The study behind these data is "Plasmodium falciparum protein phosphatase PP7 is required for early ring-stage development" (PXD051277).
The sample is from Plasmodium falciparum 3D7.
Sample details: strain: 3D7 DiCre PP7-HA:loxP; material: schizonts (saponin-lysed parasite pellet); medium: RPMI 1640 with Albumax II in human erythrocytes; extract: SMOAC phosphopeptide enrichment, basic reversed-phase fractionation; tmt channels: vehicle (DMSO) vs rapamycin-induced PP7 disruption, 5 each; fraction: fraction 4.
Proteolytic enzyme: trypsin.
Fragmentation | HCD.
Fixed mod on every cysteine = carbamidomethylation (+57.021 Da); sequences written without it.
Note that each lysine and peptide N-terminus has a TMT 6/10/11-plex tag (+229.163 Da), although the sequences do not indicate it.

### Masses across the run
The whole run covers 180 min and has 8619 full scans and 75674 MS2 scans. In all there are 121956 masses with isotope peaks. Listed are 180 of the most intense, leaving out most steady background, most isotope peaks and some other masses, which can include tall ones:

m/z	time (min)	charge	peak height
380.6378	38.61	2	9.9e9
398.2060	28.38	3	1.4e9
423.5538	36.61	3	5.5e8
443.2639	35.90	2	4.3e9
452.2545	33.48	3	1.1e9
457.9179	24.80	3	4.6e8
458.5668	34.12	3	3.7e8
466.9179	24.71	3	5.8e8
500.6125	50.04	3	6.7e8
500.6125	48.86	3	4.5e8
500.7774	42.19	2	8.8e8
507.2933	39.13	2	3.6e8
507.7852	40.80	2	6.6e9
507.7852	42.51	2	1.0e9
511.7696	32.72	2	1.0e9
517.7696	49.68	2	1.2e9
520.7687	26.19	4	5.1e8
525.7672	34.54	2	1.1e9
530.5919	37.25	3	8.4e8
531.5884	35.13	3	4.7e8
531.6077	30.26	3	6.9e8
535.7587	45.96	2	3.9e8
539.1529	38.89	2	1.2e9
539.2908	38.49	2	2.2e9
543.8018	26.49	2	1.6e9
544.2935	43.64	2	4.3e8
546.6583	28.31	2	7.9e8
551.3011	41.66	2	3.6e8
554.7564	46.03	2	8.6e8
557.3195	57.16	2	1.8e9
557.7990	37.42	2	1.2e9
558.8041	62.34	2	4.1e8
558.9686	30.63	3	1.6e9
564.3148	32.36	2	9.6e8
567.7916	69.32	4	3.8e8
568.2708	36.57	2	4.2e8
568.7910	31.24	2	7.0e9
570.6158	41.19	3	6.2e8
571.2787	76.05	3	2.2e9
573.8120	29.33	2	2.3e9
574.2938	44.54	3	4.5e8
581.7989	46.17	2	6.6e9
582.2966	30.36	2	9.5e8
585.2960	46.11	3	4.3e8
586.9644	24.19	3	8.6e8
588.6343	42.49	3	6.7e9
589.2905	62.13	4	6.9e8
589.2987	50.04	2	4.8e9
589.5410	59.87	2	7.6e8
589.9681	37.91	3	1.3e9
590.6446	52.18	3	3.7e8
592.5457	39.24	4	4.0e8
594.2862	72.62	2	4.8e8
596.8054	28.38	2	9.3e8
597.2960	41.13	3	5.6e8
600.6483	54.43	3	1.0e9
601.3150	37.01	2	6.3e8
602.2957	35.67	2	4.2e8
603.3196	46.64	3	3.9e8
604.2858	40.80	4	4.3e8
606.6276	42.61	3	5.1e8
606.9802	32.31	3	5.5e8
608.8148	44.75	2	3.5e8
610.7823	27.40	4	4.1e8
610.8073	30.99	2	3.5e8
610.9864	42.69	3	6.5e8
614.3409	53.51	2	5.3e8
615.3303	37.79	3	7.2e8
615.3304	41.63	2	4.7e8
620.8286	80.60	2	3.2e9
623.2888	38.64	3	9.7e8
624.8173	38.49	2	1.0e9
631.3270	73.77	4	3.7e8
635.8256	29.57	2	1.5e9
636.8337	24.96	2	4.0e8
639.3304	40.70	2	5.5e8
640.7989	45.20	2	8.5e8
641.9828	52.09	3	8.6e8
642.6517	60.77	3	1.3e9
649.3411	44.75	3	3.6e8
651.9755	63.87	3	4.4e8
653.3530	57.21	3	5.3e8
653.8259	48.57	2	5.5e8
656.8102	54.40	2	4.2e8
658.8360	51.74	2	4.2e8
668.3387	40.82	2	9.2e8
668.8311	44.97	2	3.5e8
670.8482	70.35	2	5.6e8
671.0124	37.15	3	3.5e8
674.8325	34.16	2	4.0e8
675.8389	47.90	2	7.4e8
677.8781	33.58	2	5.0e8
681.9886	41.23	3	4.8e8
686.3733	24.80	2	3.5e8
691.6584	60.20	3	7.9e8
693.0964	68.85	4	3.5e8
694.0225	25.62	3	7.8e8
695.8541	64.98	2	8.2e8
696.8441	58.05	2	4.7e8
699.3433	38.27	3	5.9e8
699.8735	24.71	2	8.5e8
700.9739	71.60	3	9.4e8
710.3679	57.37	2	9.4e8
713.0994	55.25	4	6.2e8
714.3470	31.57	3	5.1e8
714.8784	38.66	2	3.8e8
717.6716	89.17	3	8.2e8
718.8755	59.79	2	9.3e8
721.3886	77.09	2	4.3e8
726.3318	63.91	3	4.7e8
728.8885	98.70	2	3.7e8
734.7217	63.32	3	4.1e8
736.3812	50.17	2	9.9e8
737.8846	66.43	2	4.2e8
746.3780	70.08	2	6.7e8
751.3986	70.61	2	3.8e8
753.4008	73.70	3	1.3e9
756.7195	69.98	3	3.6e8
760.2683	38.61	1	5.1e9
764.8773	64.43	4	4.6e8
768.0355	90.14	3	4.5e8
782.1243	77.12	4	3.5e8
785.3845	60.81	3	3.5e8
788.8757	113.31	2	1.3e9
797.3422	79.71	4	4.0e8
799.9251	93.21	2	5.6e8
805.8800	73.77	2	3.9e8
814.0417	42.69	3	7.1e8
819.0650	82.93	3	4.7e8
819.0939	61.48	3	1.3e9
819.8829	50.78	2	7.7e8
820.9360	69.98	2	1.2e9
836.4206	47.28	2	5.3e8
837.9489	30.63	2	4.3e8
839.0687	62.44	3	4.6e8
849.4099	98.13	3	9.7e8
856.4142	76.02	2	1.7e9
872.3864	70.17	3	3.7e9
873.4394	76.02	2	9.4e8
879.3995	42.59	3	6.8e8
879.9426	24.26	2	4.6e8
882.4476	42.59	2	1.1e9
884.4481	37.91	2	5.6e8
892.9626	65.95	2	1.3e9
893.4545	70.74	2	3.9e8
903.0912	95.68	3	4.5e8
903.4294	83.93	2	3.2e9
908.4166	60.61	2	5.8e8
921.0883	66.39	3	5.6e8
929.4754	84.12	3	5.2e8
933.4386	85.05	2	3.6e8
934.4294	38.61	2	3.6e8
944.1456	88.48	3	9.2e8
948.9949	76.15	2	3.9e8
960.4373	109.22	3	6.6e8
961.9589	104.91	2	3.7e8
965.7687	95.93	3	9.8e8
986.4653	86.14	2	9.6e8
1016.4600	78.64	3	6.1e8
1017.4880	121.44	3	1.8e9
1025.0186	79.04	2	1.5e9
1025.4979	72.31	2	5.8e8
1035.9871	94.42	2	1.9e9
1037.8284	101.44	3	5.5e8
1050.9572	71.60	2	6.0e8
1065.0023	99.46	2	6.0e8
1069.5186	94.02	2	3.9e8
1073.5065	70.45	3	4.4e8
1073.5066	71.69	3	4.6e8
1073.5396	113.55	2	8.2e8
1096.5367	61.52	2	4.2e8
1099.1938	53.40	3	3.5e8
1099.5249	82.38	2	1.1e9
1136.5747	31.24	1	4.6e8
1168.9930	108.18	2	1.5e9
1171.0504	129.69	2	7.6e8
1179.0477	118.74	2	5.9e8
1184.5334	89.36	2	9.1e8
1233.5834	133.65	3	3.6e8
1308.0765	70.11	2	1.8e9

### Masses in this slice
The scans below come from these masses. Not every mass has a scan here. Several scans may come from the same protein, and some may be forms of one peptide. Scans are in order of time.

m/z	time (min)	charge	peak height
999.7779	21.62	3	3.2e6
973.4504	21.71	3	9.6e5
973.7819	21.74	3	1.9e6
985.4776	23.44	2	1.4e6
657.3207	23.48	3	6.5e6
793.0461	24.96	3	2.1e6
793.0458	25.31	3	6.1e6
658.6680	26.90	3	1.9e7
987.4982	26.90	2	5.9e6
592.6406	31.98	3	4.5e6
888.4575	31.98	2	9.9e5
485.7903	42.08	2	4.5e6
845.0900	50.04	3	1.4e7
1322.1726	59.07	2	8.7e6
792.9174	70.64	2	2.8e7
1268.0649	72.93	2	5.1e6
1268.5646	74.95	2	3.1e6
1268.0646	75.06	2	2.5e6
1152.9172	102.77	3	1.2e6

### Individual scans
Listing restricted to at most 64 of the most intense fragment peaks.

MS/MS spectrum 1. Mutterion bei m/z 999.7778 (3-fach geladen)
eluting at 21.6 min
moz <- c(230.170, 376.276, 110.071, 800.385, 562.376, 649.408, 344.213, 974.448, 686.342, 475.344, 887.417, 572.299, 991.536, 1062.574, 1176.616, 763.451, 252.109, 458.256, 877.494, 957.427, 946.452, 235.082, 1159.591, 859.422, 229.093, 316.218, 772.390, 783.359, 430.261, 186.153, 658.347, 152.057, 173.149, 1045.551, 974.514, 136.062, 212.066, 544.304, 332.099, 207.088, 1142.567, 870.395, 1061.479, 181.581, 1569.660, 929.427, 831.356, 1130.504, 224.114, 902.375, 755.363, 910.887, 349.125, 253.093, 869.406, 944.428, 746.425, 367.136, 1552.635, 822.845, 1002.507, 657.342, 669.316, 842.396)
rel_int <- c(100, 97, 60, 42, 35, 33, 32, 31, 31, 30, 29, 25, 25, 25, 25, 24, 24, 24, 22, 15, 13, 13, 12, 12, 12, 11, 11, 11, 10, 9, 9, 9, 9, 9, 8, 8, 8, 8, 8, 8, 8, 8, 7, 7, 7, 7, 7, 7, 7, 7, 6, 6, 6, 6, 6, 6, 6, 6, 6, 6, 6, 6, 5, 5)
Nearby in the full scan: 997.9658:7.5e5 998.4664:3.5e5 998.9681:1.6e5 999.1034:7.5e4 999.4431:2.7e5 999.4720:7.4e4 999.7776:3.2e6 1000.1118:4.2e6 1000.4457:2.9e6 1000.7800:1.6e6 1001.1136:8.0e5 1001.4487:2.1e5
Peptide call: NNNNNSSSS[Phospho]NNNNHNANNNSSVK
Assignment confidence: very likely
Alternatives: NNNNNSSS[Phospho]SNNNNHNANNNSSVK (long shot)
Source protein: Uncharacterized protein (PF3D7_0706500, C0H4L6)
Matched peaks under the best match: immonium H at 110.071 | internal NH-CO at 224.114 | internal NN at 229.093 | whole tag at 230.170 | internal NH at 252.109 | a1 at 316.218 | b1 at 344.213 | y1 at 376.276 | a2 at 430.261 | b2 at 458.256 | y2 at 475.344 | a3 at 544.304 | y3 at 562.376 | b3 at 572.299 | y4 at 649.408 | y10²⁺ at 657.342 | a4 at 658.347 | b4-NH3 at 669.316 | b4 at 686.342 | y5-NH3 at 746.425 | y5 at 763.451 | a5 at 772.390 | b5-NH3 at 783.359 | b5 at 800.385 | a6 at 859.422 | b6-H2O at 869.406 | b6-NH3 at 870.395 | y6 at 877.494 | b6 at 887.417 | a7 at 946.452 | b7-NH3 at 957.427 | b7 at 974.448 | y7-NH3 at 974.514 | y7 at 991.536 | y8-NH3 at 1045.551 | b8 at 1061.479 | y8 at 1062.574 | b9-H3PO4 at 1130.504 | y9-NH3 at 1159.591 | y9 at 1176.616

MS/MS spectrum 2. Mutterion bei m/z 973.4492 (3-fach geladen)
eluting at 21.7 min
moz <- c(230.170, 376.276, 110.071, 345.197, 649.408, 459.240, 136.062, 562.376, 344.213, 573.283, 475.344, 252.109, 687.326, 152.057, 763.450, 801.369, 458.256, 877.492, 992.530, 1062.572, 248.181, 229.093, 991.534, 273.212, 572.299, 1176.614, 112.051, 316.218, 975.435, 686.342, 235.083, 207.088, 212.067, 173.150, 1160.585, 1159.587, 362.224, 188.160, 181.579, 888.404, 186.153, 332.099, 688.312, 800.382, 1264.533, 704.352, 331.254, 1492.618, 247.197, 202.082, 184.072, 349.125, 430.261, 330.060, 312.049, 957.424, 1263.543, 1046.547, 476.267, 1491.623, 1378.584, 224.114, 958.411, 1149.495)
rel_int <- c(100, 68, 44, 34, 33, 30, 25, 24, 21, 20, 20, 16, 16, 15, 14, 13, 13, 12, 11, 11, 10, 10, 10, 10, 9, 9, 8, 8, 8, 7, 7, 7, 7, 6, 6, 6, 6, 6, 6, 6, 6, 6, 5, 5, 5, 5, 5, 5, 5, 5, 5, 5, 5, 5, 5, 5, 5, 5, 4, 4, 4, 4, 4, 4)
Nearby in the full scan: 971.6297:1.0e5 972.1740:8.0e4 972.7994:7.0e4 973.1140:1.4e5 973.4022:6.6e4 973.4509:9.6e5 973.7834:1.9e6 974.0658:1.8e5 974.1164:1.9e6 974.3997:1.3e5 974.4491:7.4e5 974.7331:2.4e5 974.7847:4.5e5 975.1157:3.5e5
Peptide call: NN[Deamidated]NNNSSSSNNNNHNANNNSSVK
Assignment confidence: long shot
Alternatives: NNN[Deamidated]NNSSSSNNNNHNANNNSSVK (long shot); N[Deamidated]NNNNSSSSNNNNHNANNNSSVK (long shot); NNNN[Deamidated]NSSSSNNNNHNANNNSSVK (long shot)
Source protein: Uncharacterized protein (PF3D7_0706500, C0H4L6)
Matched peaks under the best match: immonium H at 110.071 | internal NS-H2O at 184.072 | internal NS at 202.082 | internal NH-CO at 224.114 | internal NN at 229.093 | whole tag at 230.170 | internal NH at 252.109 | a1 at 316.218 | b1 at 344.213 | y1 at 376.276 | b2 at 459.240 | y2 at 475.344 | y3 at 562.376 | b3 at 573.283 | y4 at 649.408 | b4 at 687.326 | y5 at 763.450 | b5 at 801.369 | y6 at 877.492 | b6 at 888.404 | b7-H2O at 957.424 | b7-NH3 at 958.411 | b7 at 975.435 | y7 at 991.534 | y7 isotope at 992.530 | y8 at 1062.572 | b9 at 1149.495 | y9-NH3 at 1159.587 | y9-NH3 isotope at 1160.585 | y9 at 1176.614 | b10 at 1263.543 | b12 at 1491.623 | b12 isotope at 1492.618

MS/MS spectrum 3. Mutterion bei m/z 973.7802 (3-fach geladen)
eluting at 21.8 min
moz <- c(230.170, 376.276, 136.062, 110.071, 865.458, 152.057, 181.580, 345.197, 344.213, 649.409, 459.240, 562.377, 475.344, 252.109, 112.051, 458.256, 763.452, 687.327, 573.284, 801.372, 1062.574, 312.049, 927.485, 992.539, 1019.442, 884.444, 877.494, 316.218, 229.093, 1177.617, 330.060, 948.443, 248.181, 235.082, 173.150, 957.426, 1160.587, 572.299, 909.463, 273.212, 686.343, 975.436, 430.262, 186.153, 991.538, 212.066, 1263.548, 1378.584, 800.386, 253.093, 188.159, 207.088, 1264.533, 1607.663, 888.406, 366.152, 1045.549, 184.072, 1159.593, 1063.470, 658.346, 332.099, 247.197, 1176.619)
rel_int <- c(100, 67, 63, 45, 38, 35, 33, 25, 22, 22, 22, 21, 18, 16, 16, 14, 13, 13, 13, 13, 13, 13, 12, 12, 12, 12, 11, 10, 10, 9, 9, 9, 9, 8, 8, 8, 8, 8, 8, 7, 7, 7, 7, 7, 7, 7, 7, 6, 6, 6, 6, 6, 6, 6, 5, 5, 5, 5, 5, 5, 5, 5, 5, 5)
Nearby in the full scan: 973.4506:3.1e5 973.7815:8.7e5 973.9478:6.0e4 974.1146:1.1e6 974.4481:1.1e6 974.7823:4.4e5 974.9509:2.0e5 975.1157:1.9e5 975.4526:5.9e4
Peptide call: NN[Deamidated]NNNSSSSNNNNHNANNNSSVK at M+1
Assignment confidence: long shot
Alternatives: N[Deamidated]NNNNSSSSNNNNHNANNNSSVK at M+1 (long shot); NNN[Deamidated]NNSSSSNNNNHNANNNSSVK at M+1 (long shot); NNNN[Deamidated]NSSSSNNNNHNANNNSSVK at M+1 (long shot)
Source protein: Uncharacterized protein (PF3D7_0706500, C0H4L6)
Matched peaks under the best match: immonium H at 110.071 | whole tag at 230.170 | a1 at 316.218 | b1 at 344.213 | internal NNH at 366.152 | y1 at 376.276 | b2 at 459.240 | y2 at 475.344 | y3 at 562.377 | b3 at 573.284 | y4 at 649.409 | b4 at 687.327 | y5 at 763.452 | b5 at 801.372 | y6 at 877.494 | b6 at 888.406 | b7-H2O at 957.426 | b7 at 975.436 | y7 at 991.538 | y7 isotope at 992.539 | y8-NH3 at 1045.549 | y8 at 1062.574 | y9-NH3 at 1159.593 | y9-NH3 isotope at 1160.587 | y9 at 1176.619 | y9 isotope at 1177.617 | b10 at 1263.548

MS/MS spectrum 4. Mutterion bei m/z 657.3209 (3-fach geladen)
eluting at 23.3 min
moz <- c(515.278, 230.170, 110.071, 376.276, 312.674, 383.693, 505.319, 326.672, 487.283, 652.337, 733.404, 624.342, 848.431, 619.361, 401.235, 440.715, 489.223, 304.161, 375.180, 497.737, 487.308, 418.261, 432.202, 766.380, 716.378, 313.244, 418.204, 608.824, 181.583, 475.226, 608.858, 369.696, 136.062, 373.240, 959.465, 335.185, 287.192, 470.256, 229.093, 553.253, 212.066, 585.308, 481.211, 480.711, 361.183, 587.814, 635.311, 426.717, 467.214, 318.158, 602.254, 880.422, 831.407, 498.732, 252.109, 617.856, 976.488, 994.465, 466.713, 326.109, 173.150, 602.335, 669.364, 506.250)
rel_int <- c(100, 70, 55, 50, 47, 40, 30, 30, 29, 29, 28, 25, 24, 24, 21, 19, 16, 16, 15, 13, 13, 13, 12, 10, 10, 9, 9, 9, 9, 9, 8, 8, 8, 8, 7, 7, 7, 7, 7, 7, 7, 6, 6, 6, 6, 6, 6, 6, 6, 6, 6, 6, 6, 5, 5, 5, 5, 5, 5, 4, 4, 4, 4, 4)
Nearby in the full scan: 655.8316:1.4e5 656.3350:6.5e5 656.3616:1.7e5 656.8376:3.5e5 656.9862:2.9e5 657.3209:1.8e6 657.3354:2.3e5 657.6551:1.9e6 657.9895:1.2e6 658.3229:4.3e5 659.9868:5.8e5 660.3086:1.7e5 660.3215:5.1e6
Peptide call: GNNHNNNQDNNEK
Assignment confidence: near certain
Alternatives: nothing close
Source protein: Uncharacterized protein (PF3D7_0706500, C0H4L6)
Matched peaks: immonium H at 110.071 | internal NN at 229.093 | whole tag at 230.170 | internal NH at 252.109 | b1 at 287.192 | b4-NH3²⁺ at 318.158 | b4²⁺ at 326.672 | a2 at 373.240 | b5-NH3²⁺ at 375.180 | y1 at 376.276 | b5²⁺ at 383.693 | b2 at 401.235 | b6-NH3²⁺ at 432.202 | b6²⁺ at 440.715 | a3 at 487.283 | y2-H2O at 487.308 | b7-NH3²⁺ at 489.223 | b7²⁺ at 497.737 | y2 at 505.319 | b3 at 515.278 | b8-NH3²⁺ at 553.253 | y3-NH3 at 602.335 | y3 at 619.361 | a4 at 624.342 | b4-NH3 at 635.311 | b4 at 652.337 | y4-NH3 at 716.378 | y4 at 733.404 | b5 at 766.380 | y5-NH3 at 831.407 | y5 at 848.431 | b6 at 880.422 | y6-NH3 at 959.465 | y6 at 976.488 | b7 at 994.465

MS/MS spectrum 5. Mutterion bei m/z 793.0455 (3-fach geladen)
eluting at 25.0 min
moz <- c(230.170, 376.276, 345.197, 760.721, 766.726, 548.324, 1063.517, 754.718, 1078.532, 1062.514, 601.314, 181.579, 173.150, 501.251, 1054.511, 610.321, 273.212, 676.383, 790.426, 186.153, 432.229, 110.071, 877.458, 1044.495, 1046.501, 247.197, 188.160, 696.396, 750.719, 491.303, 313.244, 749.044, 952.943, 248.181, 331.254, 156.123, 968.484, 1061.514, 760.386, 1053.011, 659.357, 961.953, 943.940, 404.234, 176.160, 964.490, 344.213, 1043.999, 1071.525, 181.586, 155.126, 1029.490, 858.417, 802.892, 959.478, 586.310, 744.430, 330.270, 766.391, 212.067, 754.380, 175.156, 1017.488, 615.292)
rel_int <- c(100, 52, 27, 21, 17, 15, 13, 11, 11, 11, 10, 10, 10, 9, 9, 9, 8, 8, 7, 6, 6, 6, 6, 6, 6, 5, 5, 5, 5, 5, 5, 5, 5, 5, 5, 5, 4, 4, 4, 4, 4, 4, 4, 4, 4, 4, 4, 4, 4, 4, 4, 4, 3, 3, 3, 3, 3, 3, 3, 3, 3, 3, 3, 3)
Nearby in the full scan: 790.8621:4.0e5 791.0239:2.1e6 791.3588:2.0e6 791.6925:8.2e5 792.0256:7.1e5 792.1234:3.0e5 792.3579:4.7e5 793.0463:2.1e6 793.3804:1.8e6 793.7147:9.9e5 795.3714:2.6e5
Peptide call: DSS[Phospho]NKNDNSSNQGDK
Assignment confidence: very likely
Alternatives: nothing close
Source protein: Uncharacterized protein (PF3D7_0706500, C0H4L6)
Matched peaks: whole tag at 230.170 | b1 at 345.197 | y1 at 376.276 | a2 at 404.234 | b2 at 432.229 | y2 at 491.303 | b3-H3PO4 at 501.251 | y3 at 548.324 | b7-H3PO4²⁺ at 601.314 | b4-H3PO4 at 615.292 | y4-NH3 at 659.357 | y4 at 676.383 | prec-H3PO4³⁺ at 760.386 | y5 at 790.426 | y6 at 877.458 | y7 at 964.490 | y8-NH3 at 1061.514 | y8 at 1078.532

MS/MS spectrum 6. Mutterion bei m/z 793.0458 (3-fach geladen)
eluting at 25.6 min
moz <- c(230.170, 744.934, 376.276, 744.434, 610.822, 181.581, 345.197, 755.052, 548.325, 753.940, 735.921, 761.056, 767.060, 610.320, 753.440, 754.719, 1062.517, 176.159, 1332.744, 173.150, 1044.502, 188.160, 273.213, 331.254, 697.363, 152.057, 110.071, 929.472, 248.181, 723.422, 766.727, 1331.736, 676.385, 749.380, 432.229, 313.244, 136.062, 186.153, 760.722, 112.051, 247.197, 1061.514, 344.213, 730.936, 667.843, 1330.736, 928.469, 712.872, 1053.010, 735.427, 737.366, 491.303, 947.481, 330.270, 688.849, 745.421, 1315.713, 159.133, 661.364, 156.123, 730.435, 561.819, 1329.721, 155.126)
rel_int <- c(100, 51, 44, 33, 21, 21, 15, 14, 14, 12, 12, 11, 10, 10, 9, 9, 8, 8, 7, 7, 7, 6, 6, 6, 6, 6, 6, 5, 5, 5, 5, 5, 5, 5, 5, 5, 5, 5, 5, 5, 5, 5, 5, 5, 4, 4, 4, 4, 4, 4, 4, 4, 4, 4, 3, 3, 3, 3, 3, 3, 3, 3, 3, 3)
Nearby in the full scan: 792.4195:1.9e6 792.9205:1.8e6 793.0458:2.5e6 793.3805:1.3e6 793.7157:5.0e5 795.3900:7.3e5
Same precursor as scan 5. A modification may sit on another residue here, which would move the fragments between the two sites. The peaks in common include that scan's b1, b2, y1, y2, y3 and y4.
Peptide call: DSSNKNDNSS[Phospho]NQGDK
Assignment confidence: toss-up
Alternatives: DSSNKNDNS[Phospho]SNQGDK (toss-up)
Source protein: Uncharacterized protein (PF3D7_0706500, C0H4L6)
Matched peaks under the best match: whole tag at 230.170 | b1 at 345.197 | y1 at 376.276 | b2 at 432.229 | y2 at 491.303 | y3 at 548.325 | b7²⁺ at 610.320 | y4 at 676.385

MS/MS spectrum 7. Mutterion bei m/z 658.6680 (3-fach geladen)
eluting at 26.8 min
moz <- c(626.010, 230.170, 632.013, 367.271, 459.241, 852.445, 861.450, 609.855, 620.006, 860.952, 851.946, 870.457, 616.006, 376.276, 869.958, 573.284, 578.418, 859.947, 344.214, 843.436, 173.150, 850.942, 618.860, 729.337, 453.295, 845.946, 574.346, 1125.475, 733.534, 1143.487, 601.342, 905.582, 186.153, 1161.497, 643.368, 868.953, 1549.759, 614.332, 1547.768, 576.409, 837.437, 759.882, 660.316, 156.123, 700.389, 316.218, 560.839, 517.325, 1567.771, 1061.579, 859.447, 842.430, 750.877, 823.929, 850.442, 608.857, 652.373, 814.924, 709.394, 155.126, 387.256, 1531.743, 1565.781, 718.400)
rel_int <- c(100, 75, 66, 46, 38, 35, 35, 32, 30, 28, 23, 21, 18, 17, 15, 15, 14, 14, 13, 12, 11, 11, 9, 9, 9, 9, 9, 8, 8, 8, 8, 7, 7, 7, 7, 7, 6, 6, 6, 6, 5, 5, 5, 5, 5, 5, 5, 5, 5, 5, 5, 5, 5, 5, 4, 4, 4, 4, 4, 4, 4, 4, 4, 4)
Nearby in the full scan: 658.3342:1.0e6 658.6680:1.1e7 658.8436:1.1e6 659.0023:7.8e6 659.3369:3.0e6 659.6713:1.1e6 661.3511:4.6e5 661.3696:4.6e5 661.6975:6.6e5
Peptide call: NDNSS[Phospho]NQGDKK
Assignment confidence: near certain
Alternatives: nothing close
Source protein: Uncharacterized protein (PF3D7_0706500, C0H4L6)
Matched peaks: whole tag at 230.170 | a1 at 316.218 | b1 at 344.214 | y2²⁺ at 367.271 | y1 at 376.276 | y4²⁺ at 453.295 | b2 at 459.241 | y5²⁺ at 517.325 | b3 at 573.284 | y6²⁺ at 574.346 | y7-H3PO4²⁺ at 608.857 | prec-H3PO4³⁺ at 626.010 | y8-H3PO4²⁺ at 652.373 | b4 at 660.316 | y9-H3PO4²⁺ at 709.394 | b5-H3PO4 at 729.337 | y2 at 733.534 | b10-H3PO4²⁺ at 750.877 | y4 at 905.582 | b9-H3PO4 at 1143.487

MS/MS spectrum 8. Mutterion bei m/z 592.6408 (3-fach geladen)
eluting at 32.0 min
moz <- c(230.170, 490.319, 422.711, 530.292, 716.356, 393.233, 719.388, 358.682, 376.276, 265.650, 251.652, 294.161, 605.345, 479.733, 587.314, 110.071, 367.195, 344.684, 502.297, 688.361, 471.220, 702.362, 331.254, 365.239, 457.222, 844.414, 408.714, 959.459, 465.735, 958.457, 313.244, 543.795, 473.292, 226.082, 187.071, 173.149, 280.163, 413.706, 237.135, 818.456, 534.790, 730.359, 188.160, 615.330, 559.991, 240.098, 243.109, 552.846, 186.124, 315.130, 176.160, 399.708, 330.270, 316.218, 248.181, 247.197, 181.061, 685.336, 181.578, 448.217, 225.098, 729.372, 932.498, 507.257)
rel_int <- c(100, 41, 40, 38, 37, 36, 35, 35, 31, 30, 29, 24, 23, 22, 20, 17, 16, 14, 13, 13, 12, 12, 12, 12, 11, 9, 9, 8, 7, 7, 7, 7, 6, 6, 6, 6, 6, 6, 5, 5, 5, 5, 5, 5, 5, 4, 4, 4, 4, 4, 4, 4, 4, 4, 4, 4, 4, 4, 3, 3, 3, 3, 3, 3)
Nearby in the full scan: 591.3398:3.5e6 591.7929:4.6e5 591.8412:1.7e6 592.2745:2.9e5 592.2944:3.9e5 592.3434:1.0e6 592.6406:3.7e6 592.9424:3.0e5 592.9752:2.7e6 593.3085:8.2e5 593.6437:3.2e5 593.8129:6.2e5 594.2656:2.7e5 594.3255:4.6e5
Peptide call: YHGEQNVNDNK
Assignment confidence: near certain
Alternatives: nothing close
Source protein: Uncharacterized protein (PF3D7_0706500, C0H4L6)
Matched peaks: immonium H at 110.071 | internal GE at 187.071 | whole tag at 230.170 | internal QN at 243.109 | b2²⁺ at 265.650 | b3²⁺ at 294.161 | internal GEQ at 315.130 | b4²⁺ at 358.682 | a1 at 365.239 | y1 at 376.276 | b1 at 393.233 | b5-H2O²⁺ at 413.706 | b5²⁺ at 422.711 | b6-NH3²⁺ at 471.220 | y2-NH3 at 473.292 | b6²⁺ at 479.733 | y2 at 490.319 | a2 at 502.297 | b2 at 530.292 | b3 at 587.314 | y3 at 605.345 | a4 at 688.361 | y4-NH3 at 702.362 | b4 at 716.356 | y4 at 719.388 | y5 at 818.456 | b5 at 844.414 | y6 at 932.498 | b6 at 958.457 | b6 isotope at 959.459

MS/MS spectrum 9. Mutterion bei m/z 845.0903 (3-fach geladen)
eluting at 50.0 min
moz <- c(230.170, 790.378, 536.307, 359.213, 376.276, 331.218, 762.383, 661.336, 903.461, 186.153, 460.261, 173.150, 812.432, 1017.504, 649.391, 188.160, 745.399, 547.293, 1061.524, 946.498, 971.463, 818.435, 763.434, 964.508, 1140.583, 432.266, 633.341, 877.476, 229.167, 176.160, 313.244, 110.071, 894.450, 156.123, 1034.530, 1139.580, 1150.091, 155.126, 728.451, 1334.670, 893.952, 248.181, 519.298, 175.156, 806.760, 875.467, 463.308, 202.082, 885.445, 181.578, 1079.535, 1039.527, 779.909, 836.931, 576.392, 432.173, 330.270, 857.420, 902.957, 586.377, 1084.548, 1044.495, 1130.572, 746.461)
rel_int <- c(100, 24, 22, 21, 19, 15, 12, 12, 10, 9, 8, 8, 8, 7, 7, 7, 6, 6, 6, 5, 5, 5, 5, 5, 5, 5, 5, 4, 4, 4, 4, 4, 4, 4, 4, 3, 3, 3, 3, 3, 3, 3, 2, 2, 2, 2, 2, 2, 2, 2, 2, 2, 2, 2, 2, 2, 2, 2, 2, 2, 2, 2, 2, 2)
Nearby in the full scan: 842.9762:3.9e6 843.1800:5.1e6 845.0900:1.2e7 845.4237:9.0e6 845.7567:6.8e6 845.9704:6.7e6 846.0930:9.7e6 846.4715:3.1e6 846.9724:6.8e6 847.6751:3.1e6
Peptide call: ETSNEINKDS[Phospho]NNICK
Assignment confidence: near certain
Alternatives: nothing close
Source protein: Uncharacterized protein (PF3D7_0706500, C0H4L6)
Matched peaks: internal SN at 202.082 | whole tag at 230.170 | a1 at 331.218 | b1 at 359.213 | y1 at 376.276 | internal TSNE at 432.173 | a2 at 432.266 | b2 at 460.261 | a3 at 519.298 | y2 at 536.307 | b3 at 547.293 | a4 at 633.341 | y3 at 649.391 | b4 at 661.336 | b9²⁺ at 745.399 | a5 at 762.383 | y4 at 763.434 | b10-H3PO4²⁺ at 779.909 | b5 at 790.378 | prec-H3PO4³⁺ at 812.432 | b11-H3PO4²⁺ at 836.931 | a6 at 875.467 | y5 at 877.476 | b6-H2O at 885.445 | b12-H3PO4²⁺ at 893.952 | b12-H3PO4²⁺ isotope at 894.450 | b6 at 903.461 | y6-H3PO4 at 946.498 | b7 at 1017.504 | y7-H3PO4 at 1061.524

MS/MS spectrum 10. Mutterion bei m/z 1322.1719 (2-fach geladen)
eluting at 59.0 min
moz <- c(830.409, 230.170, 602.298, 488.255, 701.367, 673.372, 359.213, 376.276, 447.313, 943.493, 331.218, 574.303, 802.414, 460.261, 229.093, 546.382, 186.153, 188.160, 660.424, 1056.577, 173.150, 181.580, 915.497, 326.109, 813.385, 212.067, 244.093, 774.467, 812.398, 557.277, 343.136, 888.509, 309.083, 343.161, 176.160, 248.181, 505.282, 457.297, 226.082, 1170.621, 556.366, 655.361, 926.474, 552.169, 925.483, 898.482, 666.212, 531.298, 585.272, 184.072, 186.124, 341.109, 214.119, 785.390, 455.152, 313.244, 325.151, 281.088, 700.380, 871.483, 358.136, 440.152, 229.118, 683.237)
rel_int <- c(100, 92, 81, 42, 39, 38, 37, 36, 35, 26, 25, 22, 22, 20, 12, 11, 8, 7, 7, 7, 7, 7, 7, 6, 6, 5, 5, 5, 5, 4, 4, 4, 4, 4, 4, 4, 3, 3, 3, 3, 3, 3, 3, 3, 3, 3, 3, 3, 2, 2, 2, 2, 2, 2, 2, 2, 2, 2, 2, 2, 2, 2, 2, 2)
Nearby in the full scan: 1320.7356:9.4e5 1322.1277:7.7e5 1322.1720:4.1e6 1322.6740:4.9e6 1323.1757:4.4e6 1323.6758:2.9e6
Peptide call: EENVEIINNNNNENNNVAK
Assignment confidence: near certain
Alternatives: nothing close
Source protein: Uncharacterized protein (PF3D7_0706500, C0H4L6)
Matched peaks: internal NV-CO at 186.124 | internal NV at 214.119 | internal EN-H2O at 226.082 | internal NN at 229.093 | internal VE at 229.118 | whole tag at 230.170 | internal EN at 244.093 | internal ENV-H2O at 325.151 | a1 at 331.218 | internal NNN at 343.136 | internal ENV at 343.161 | internal NNE at 358.136 | b1 at 359.213 | y1 at 376.276 | y2 at 447.313 | a2 at 460.261 | b2 at 488.255 | y3 at 546.382 | a3 at 574.303 | b3-NH3 at 585.272 | b3 at 602.298 | y4 at 660.424 | a4 at 673.372 | b4 at 701.367 | y5 at 774.467 | a5 at 802.414 | b5-H2O at 812.398 | b5-NH3 at 813.385 | b5 at 830.409 | y6-NH3 at 871.483 | y6 at 888.509 | a6 at 915.497 | b6-H2O at 925.483 | b6-NH3 at 926.474 | b6 at 943.493 | b7 at 1056.577 | b8 at 1170.621

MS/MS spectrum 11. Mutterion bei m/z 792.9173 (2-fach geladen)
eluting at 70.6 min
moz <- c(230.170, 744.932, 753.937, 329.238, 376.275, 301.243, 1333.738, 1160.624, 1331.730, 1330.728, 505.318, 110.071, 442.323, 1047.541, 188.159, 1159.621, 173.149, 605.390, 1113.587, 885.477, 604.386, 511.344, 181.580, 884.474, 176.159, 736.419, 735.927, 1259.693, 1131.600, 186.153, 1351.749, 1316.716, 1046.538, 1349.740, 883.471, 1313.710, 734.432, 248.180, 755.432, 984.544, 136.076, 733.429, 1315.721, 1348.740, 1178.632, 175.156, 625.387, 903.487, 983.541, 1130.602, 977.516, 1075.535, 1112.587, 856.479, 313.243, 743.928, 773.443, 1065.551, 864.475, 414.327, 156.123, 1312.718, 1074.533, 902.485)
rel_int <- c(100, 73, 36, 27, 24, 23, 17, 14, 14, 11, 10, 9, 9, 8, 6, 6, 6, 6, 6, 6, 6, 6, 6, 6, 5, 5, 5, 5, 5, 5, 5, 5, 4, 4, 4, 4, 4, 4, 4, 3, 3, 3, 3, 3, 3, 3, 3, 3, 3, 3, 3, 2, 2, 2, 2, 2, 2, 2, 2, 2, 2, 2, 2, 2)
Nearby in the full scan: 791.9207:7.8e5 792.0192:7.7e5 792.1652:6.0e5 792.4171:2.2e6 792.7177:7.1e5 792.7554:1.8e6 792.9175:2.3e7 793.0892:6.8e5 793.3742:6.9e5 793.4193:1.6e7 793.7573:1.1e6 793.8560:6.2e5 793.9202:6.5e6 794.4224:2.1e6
Peptide call: VLS[Phospho]NEEVEK
Assignment confidence: near certain
Alternatives: nothing close
Source protein: Uncharacterized protein (PF3D7_0706500, C0H4L6)
Matched peaks: whole tag at 230.170 | a1 at 301.243 | b1 at 329.238 | y1 at 376.275 | a2 at 414.327 | b2 at 442.323 | y2 at 505.318 | b3-H3PO4 at 511.344 | y3 at 604.386 | b4-H3PO4 at 625.387 | y4 at 733.429 | prec-H3PO4²⁺ at 743.928 | b6-H3PO4 at 883.471

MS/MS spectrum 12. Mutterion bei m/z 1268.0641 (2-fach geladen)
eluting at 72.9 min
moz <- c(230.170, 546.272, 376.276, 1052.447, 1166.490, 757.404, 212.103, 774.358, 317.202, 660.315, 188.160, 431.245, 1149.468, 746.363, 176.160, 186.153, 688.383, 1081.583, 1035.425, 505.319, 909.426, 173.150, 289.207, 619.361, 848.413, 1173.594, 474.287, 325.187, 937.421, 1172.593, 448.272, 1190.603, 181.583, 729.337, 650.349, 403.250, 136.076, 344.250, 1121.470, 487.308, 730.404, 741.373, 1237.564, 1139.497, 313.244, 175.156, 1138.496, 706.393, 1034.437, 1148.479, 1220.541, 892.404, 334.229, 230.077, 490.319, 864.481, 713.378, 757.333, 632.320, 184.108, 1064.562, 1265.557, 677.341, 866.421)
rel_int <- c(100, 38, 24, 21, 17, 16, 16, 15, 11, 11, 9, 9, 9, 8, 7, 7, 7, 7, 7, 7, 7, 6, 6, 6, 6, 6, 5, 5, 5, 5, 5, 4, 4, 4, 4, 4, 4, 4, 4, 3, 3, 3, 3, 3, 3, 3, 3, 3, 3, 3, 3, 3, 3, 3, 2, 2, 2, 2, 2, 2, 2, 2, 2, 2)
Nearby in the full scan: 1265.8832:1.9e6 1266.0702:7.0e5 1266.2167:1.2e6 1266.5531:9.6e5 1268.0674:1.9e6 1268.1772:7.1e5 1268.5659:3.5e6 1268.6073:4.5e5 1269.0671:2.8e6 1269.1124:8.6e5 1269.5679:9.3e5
Peptide call: SNDNNYDNVPNICS[Phospho]NEK
Assignment confidence: near certain
Alternatives: nothing close
Source protein: Uncharacterized protein (PF3D7_0706500, C0H4L6)
Matched peaks: immonium Y at 136.076 | internal PN-CO at 184.108 | internal PN at 212.103 | internal ND at 230.077 | whole tag at 230.170 | a1 at 289.207 | b1 at 317.202 | internal PNI at 325.187 | y1 at 376.276 | a2 at 403.250 | b2 at 431.245 | y2-H2O at 487.308 | y2 at 505.319 | b3 at 546.272 | y3 at 619.361 | a4 at 632.320 | b4 at 660.315 | y4-H3PO4 at 688.383 | a5 at 746.363 | b5-NH3 at 757.333 | b5 at 774.358 | y5-H3PO4 at 848.413 | a6 at 909.426 | b6 at 937.421 | b7-H2O at 1034.437 | b7-NH3 at 1035.425 | b7 at 1052.447 | a8 at 1138.496 | a8 isotope at 1139.497 | b8-H2O at 1148.479 | b8-NH3 at 1149.468 | b8 at 1166.490 | y8-H3PO4 at 1172.593 | y8-H3PO4 isotope at 1173.594 | a9 at 1237.564 | b9 at 1265.557

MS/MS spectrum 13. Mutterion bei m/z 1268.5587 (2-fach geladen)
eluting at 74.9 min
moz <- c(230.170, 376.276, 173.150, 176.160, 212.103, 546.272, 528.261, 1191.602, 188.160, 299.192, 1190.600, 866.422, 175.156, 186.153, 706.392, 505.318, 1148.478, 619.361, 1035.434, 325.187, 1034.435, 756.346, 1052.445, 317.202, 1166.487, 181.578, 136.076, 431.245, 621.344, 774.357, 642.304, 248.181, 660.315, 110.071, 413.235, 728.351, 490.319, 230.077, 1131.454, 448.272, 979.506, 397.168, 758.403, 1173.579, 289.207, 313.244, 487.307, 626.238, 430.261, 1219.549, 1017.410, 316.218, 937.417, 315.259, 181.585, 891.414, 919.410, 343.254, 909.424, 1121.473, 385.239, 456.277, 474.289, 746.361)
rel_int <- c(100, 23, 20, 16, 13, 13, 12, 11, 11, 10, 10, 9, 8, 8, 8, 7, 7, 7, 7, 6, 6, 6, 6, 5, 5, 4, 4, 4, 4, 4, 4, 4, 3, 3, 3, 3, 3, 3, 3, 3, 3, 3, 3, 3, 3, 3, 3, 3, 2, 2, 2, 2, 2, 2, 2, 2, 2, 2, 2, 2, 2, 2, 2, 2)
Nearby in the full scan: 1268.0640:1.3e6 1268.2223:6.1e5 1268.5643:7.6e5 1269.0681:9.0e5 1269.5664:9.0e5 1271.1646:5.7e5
Peptide call: S[Phospho]NDNNYDNVPNICSNEK at M+1
Assignment confidence: very likely
Alternatives: nothing close
Source protein: Uncharacterized protein (PF3D7_0706500, C0H4L6)
Matched peaks: immonium Y at 136.076 | whole tag at 230.170 | internal PNI at 325.187 | y1 at 376.276 | b1 at 397.168 | b2-H3PO4 at 413.235 | y2-H2O at 487.307 | y2 at 505.318 | b3-H3PO4 at 528.261 | y3 at 619.361 | b3 at 626.238 | b4-H3PO4 at 642.304 | y4 at 706.392 | b5-H3PO4 at 756.346 | y5 at 866.422 | b6-H3PO4 at 919.410 | y6 at 979.506 | b7-H3PO4 at 1034.435 | b7-H3PO4 isotope at 1035.434 | b8-H3PO4 at 1148.478 | y8-NH3 at 1173.579 | y8 at 1190.600 | y8 isotope at 1191.602

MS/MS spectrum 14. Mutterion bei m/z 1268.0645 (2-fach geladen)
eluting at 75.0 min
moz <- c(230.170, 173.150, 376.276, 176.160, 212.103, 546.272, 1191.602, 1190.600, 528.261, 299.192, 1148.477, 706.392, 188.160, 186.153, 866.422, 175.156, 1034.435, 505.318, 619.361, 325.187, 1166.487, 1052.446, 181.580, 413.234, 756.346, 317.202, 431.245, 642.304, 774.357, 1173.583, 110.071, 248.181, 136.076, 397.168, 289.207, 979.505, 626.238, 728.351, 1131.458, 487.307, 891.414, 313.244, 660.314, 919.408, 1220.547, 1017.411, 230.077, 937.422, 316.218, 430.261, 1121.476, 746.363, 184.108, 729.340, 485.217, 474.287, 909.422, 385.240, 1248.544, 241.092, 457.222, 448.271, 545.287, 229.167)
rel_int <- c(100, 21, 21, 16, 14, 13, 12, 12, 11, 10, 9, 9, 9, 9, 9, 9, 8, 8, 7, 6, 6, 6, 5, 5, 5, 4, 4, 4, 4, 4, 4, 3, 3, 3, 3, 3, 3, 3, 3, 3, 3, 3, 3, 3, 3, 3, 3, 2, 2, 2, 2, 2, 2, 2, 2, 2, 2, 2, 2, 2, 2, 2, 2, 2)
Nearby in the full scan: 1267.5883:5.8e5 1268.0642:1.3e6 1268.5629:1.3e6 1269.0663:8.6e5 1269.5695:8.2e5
Same precursor as scan 12, but 2 min later. A modification may sit on another residue here, which would move the fragments between the two sites. Shared peaks include scan 12's y1, y2 and y3.
Peptide call: S[Phospho]NDNNYDNVPNICSNEK
Assignment confidence: near certain
Alternatives: nothing close
Source protein: Uncharacterized protein (PF3D7_0706500, C0H4L6)
Matched peaks: immonium Y at 136.076 | whole tag at 230.170 | internal PNI at 325.187 | y1 at 376.276 | b1 at 397.168 | b2-H3PO4 at 413.234 | internal PNIC at 485.217 | y2-H2O at 487.307 | y2 at 505.318 | b3-H3PO4 at 528.261 | y3 at 619.361 | b3 at 626.238 | b4-H3PO4 at 642.304 | y4 at 706.392 | b5-H3PO4 at 756.346 | y5 at 866.422 | b6-H3PO4 at 919.408 | y6 at 979.505 | b7-H3PO4 at 1034.435 | b8-H3PO4 at 1148.477 | y8-NH3 at 1173.583 | y8 at 1190.600 | y8 isotope at 1191.602

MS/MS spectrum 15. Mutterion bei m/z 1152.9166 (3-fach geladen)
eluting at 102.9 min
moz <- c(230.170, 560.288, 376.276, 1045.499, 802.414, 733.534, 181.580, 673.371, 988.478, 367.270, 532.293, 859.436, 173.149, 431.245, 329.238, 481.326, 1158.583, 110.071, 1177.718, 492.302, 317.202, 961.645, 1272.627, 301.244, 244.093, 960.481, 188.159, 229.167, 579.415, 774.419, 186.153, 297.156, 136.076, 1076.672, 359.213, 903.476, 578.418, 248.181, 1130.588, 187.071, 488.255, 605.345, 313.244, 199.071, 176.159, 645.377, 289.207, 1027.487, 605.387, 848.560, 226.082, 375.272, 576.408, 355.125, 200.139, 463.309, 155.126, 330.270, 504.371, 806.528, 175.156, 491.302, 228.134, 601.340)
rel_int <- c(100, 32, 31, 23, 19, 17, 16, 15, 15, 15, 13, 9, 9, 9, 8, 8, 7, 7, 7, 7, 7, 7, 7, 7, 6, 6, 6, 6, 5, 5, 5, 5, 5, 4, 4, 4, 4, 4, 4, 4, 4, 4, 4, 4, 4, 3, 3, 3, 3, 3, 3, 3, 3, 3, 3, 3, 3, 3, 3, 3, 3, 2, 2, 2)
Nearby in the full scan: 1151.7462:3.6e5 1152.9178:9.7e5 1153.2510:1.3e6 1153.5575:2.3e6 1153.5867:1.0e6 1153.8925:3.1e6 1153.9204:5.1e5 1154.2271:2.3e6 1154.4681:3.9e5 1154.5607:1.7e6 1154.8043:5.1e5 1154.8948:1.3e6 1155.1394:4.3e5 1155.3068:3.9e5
Peptide call: SNELEGEGINLS[Phospho]EQGGENITDLDKK
Assignment confidence: very likely
Alternatives: nothing close
Source protein: Uncharacterized protein (PF3D7_0706500, C0H4L6)
Matched peaks: internal EG at 187.071 | internal IN-CO at 200.139 | internal NE-H2O at 226.082 | internal IN at 228.134 | whole tag at 230.170 | internal NE at 244.093 | a1 at 289.207 | b1 at 317.202 | y2²⁺ at 367.270 | y1 at 376.276 | b2 at 431.245 | y4²⁺ at 481.326 | a3 at 532.293 | b3 at 560.288 | a4 at 645.377 | b4 at 673.371 | y2 at 733.534 | a5 at 774.419 | b5 at 802.414 | y3 at 848.560 | b6 at 859.436 | a7 at 960.481 | y4 at 961.645 | b7 at 988.478 | b8-H2O at 1027.487 | b8 at 1045.499 | y5 at 1076.672 | a9 at 1130.588 | b9 at 1158.583 | y6 at 1177.718 | b10 at 1272.627

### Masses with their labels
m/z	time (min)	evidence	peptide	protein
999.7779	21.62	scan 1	NNNNNSSSS[Phospho]NNNNHNANNNSSVK (site uncertain)	Uncharacterized protein (C0H4L6)
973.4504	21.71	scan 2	NN[Deamidated]NNNSSSSNNNNHNANNNSSVK (site uncertain)	Uncharacterized protein (C0H4L6)
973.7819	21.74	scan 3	NN[Deamidated]NNNSSSSNNNNHNANNNSSVK at M+1 (uncertain)	Uncharacterized protein (C0H4L6)
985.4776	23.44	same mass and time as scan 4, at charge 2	GNNHNNNQDNNEK	Uncharacterized protein (C0H4L6)
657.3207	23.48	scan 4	GNNHNNNQDNNEK	Uncharacterized protein (C0H4L6)
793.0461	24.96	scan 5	DSS[Phospho]NKNDNSSNQGDK	Uncharacterized protein (C0H4L6)
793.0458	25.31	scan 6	DSSNKNDNSS[Phospho]NQGDK (site uncertain)	Uncharacterized protein (C0H4L6)
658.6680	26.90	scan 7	NDNSS[Phospho]NQGDKK	Uncharacterized protein (C0H4L6)
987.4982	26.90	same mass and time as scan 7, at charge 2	NDNSS[Phospho]NQGDKK	Uncharacterized protein (C0H4L6)
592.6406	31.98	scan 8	YHGEQNVNDNK	Uncharacterized protein (C0H4L6)
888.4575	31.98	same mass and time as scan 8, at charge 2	YHGEQNVNDNK	Uncharacterized protein (C0H4L6)
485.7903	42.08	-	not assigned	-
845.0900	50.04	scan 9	ETSNEINKDS[Phospho]NNICK	Uncharacterized protein (C0H4L6)
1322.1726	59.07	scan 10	EENVEIINNNNNENNNVAK	Uncharacterized protein (C0H4L6)
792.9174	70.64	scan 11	VLS[Phospho]NEEVEK	Uncharacterized protein (C0H4L6)
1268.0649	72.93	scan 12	SNDNNYDNVPNICS[Phospho]NEK	Uncharacterized protein (C0H4L6)
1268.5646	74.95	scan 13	S[Phospho]NDNNYDNVPNICSNEK at M+1	Uncharacterized protein (C0H4L6)
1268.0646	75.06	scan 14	S[Phospho]NDNNYDNVPNICSNEK	Uncharacterized protein (C0H4L6)
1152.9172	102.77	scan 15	SNELEGEGINLS[Phospho]EQGGENITDLDKK	Uncharacterized protein (C0H4L6)

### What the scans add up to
- Scans 1, 2, 3, 4, 5, 6, 7, 8, 9, 10, 11, 12, 13, 14 and 15: 10 peptides of Uncharacterized protein (PF3D7_0706500, C0H4L6). These scans cover residues 726-734, 757-773, 789-803, 847-865, 1297-1307, 1386-1398, 1473-1495, 1511-1526 and 1571-1595 of its 1706 residues.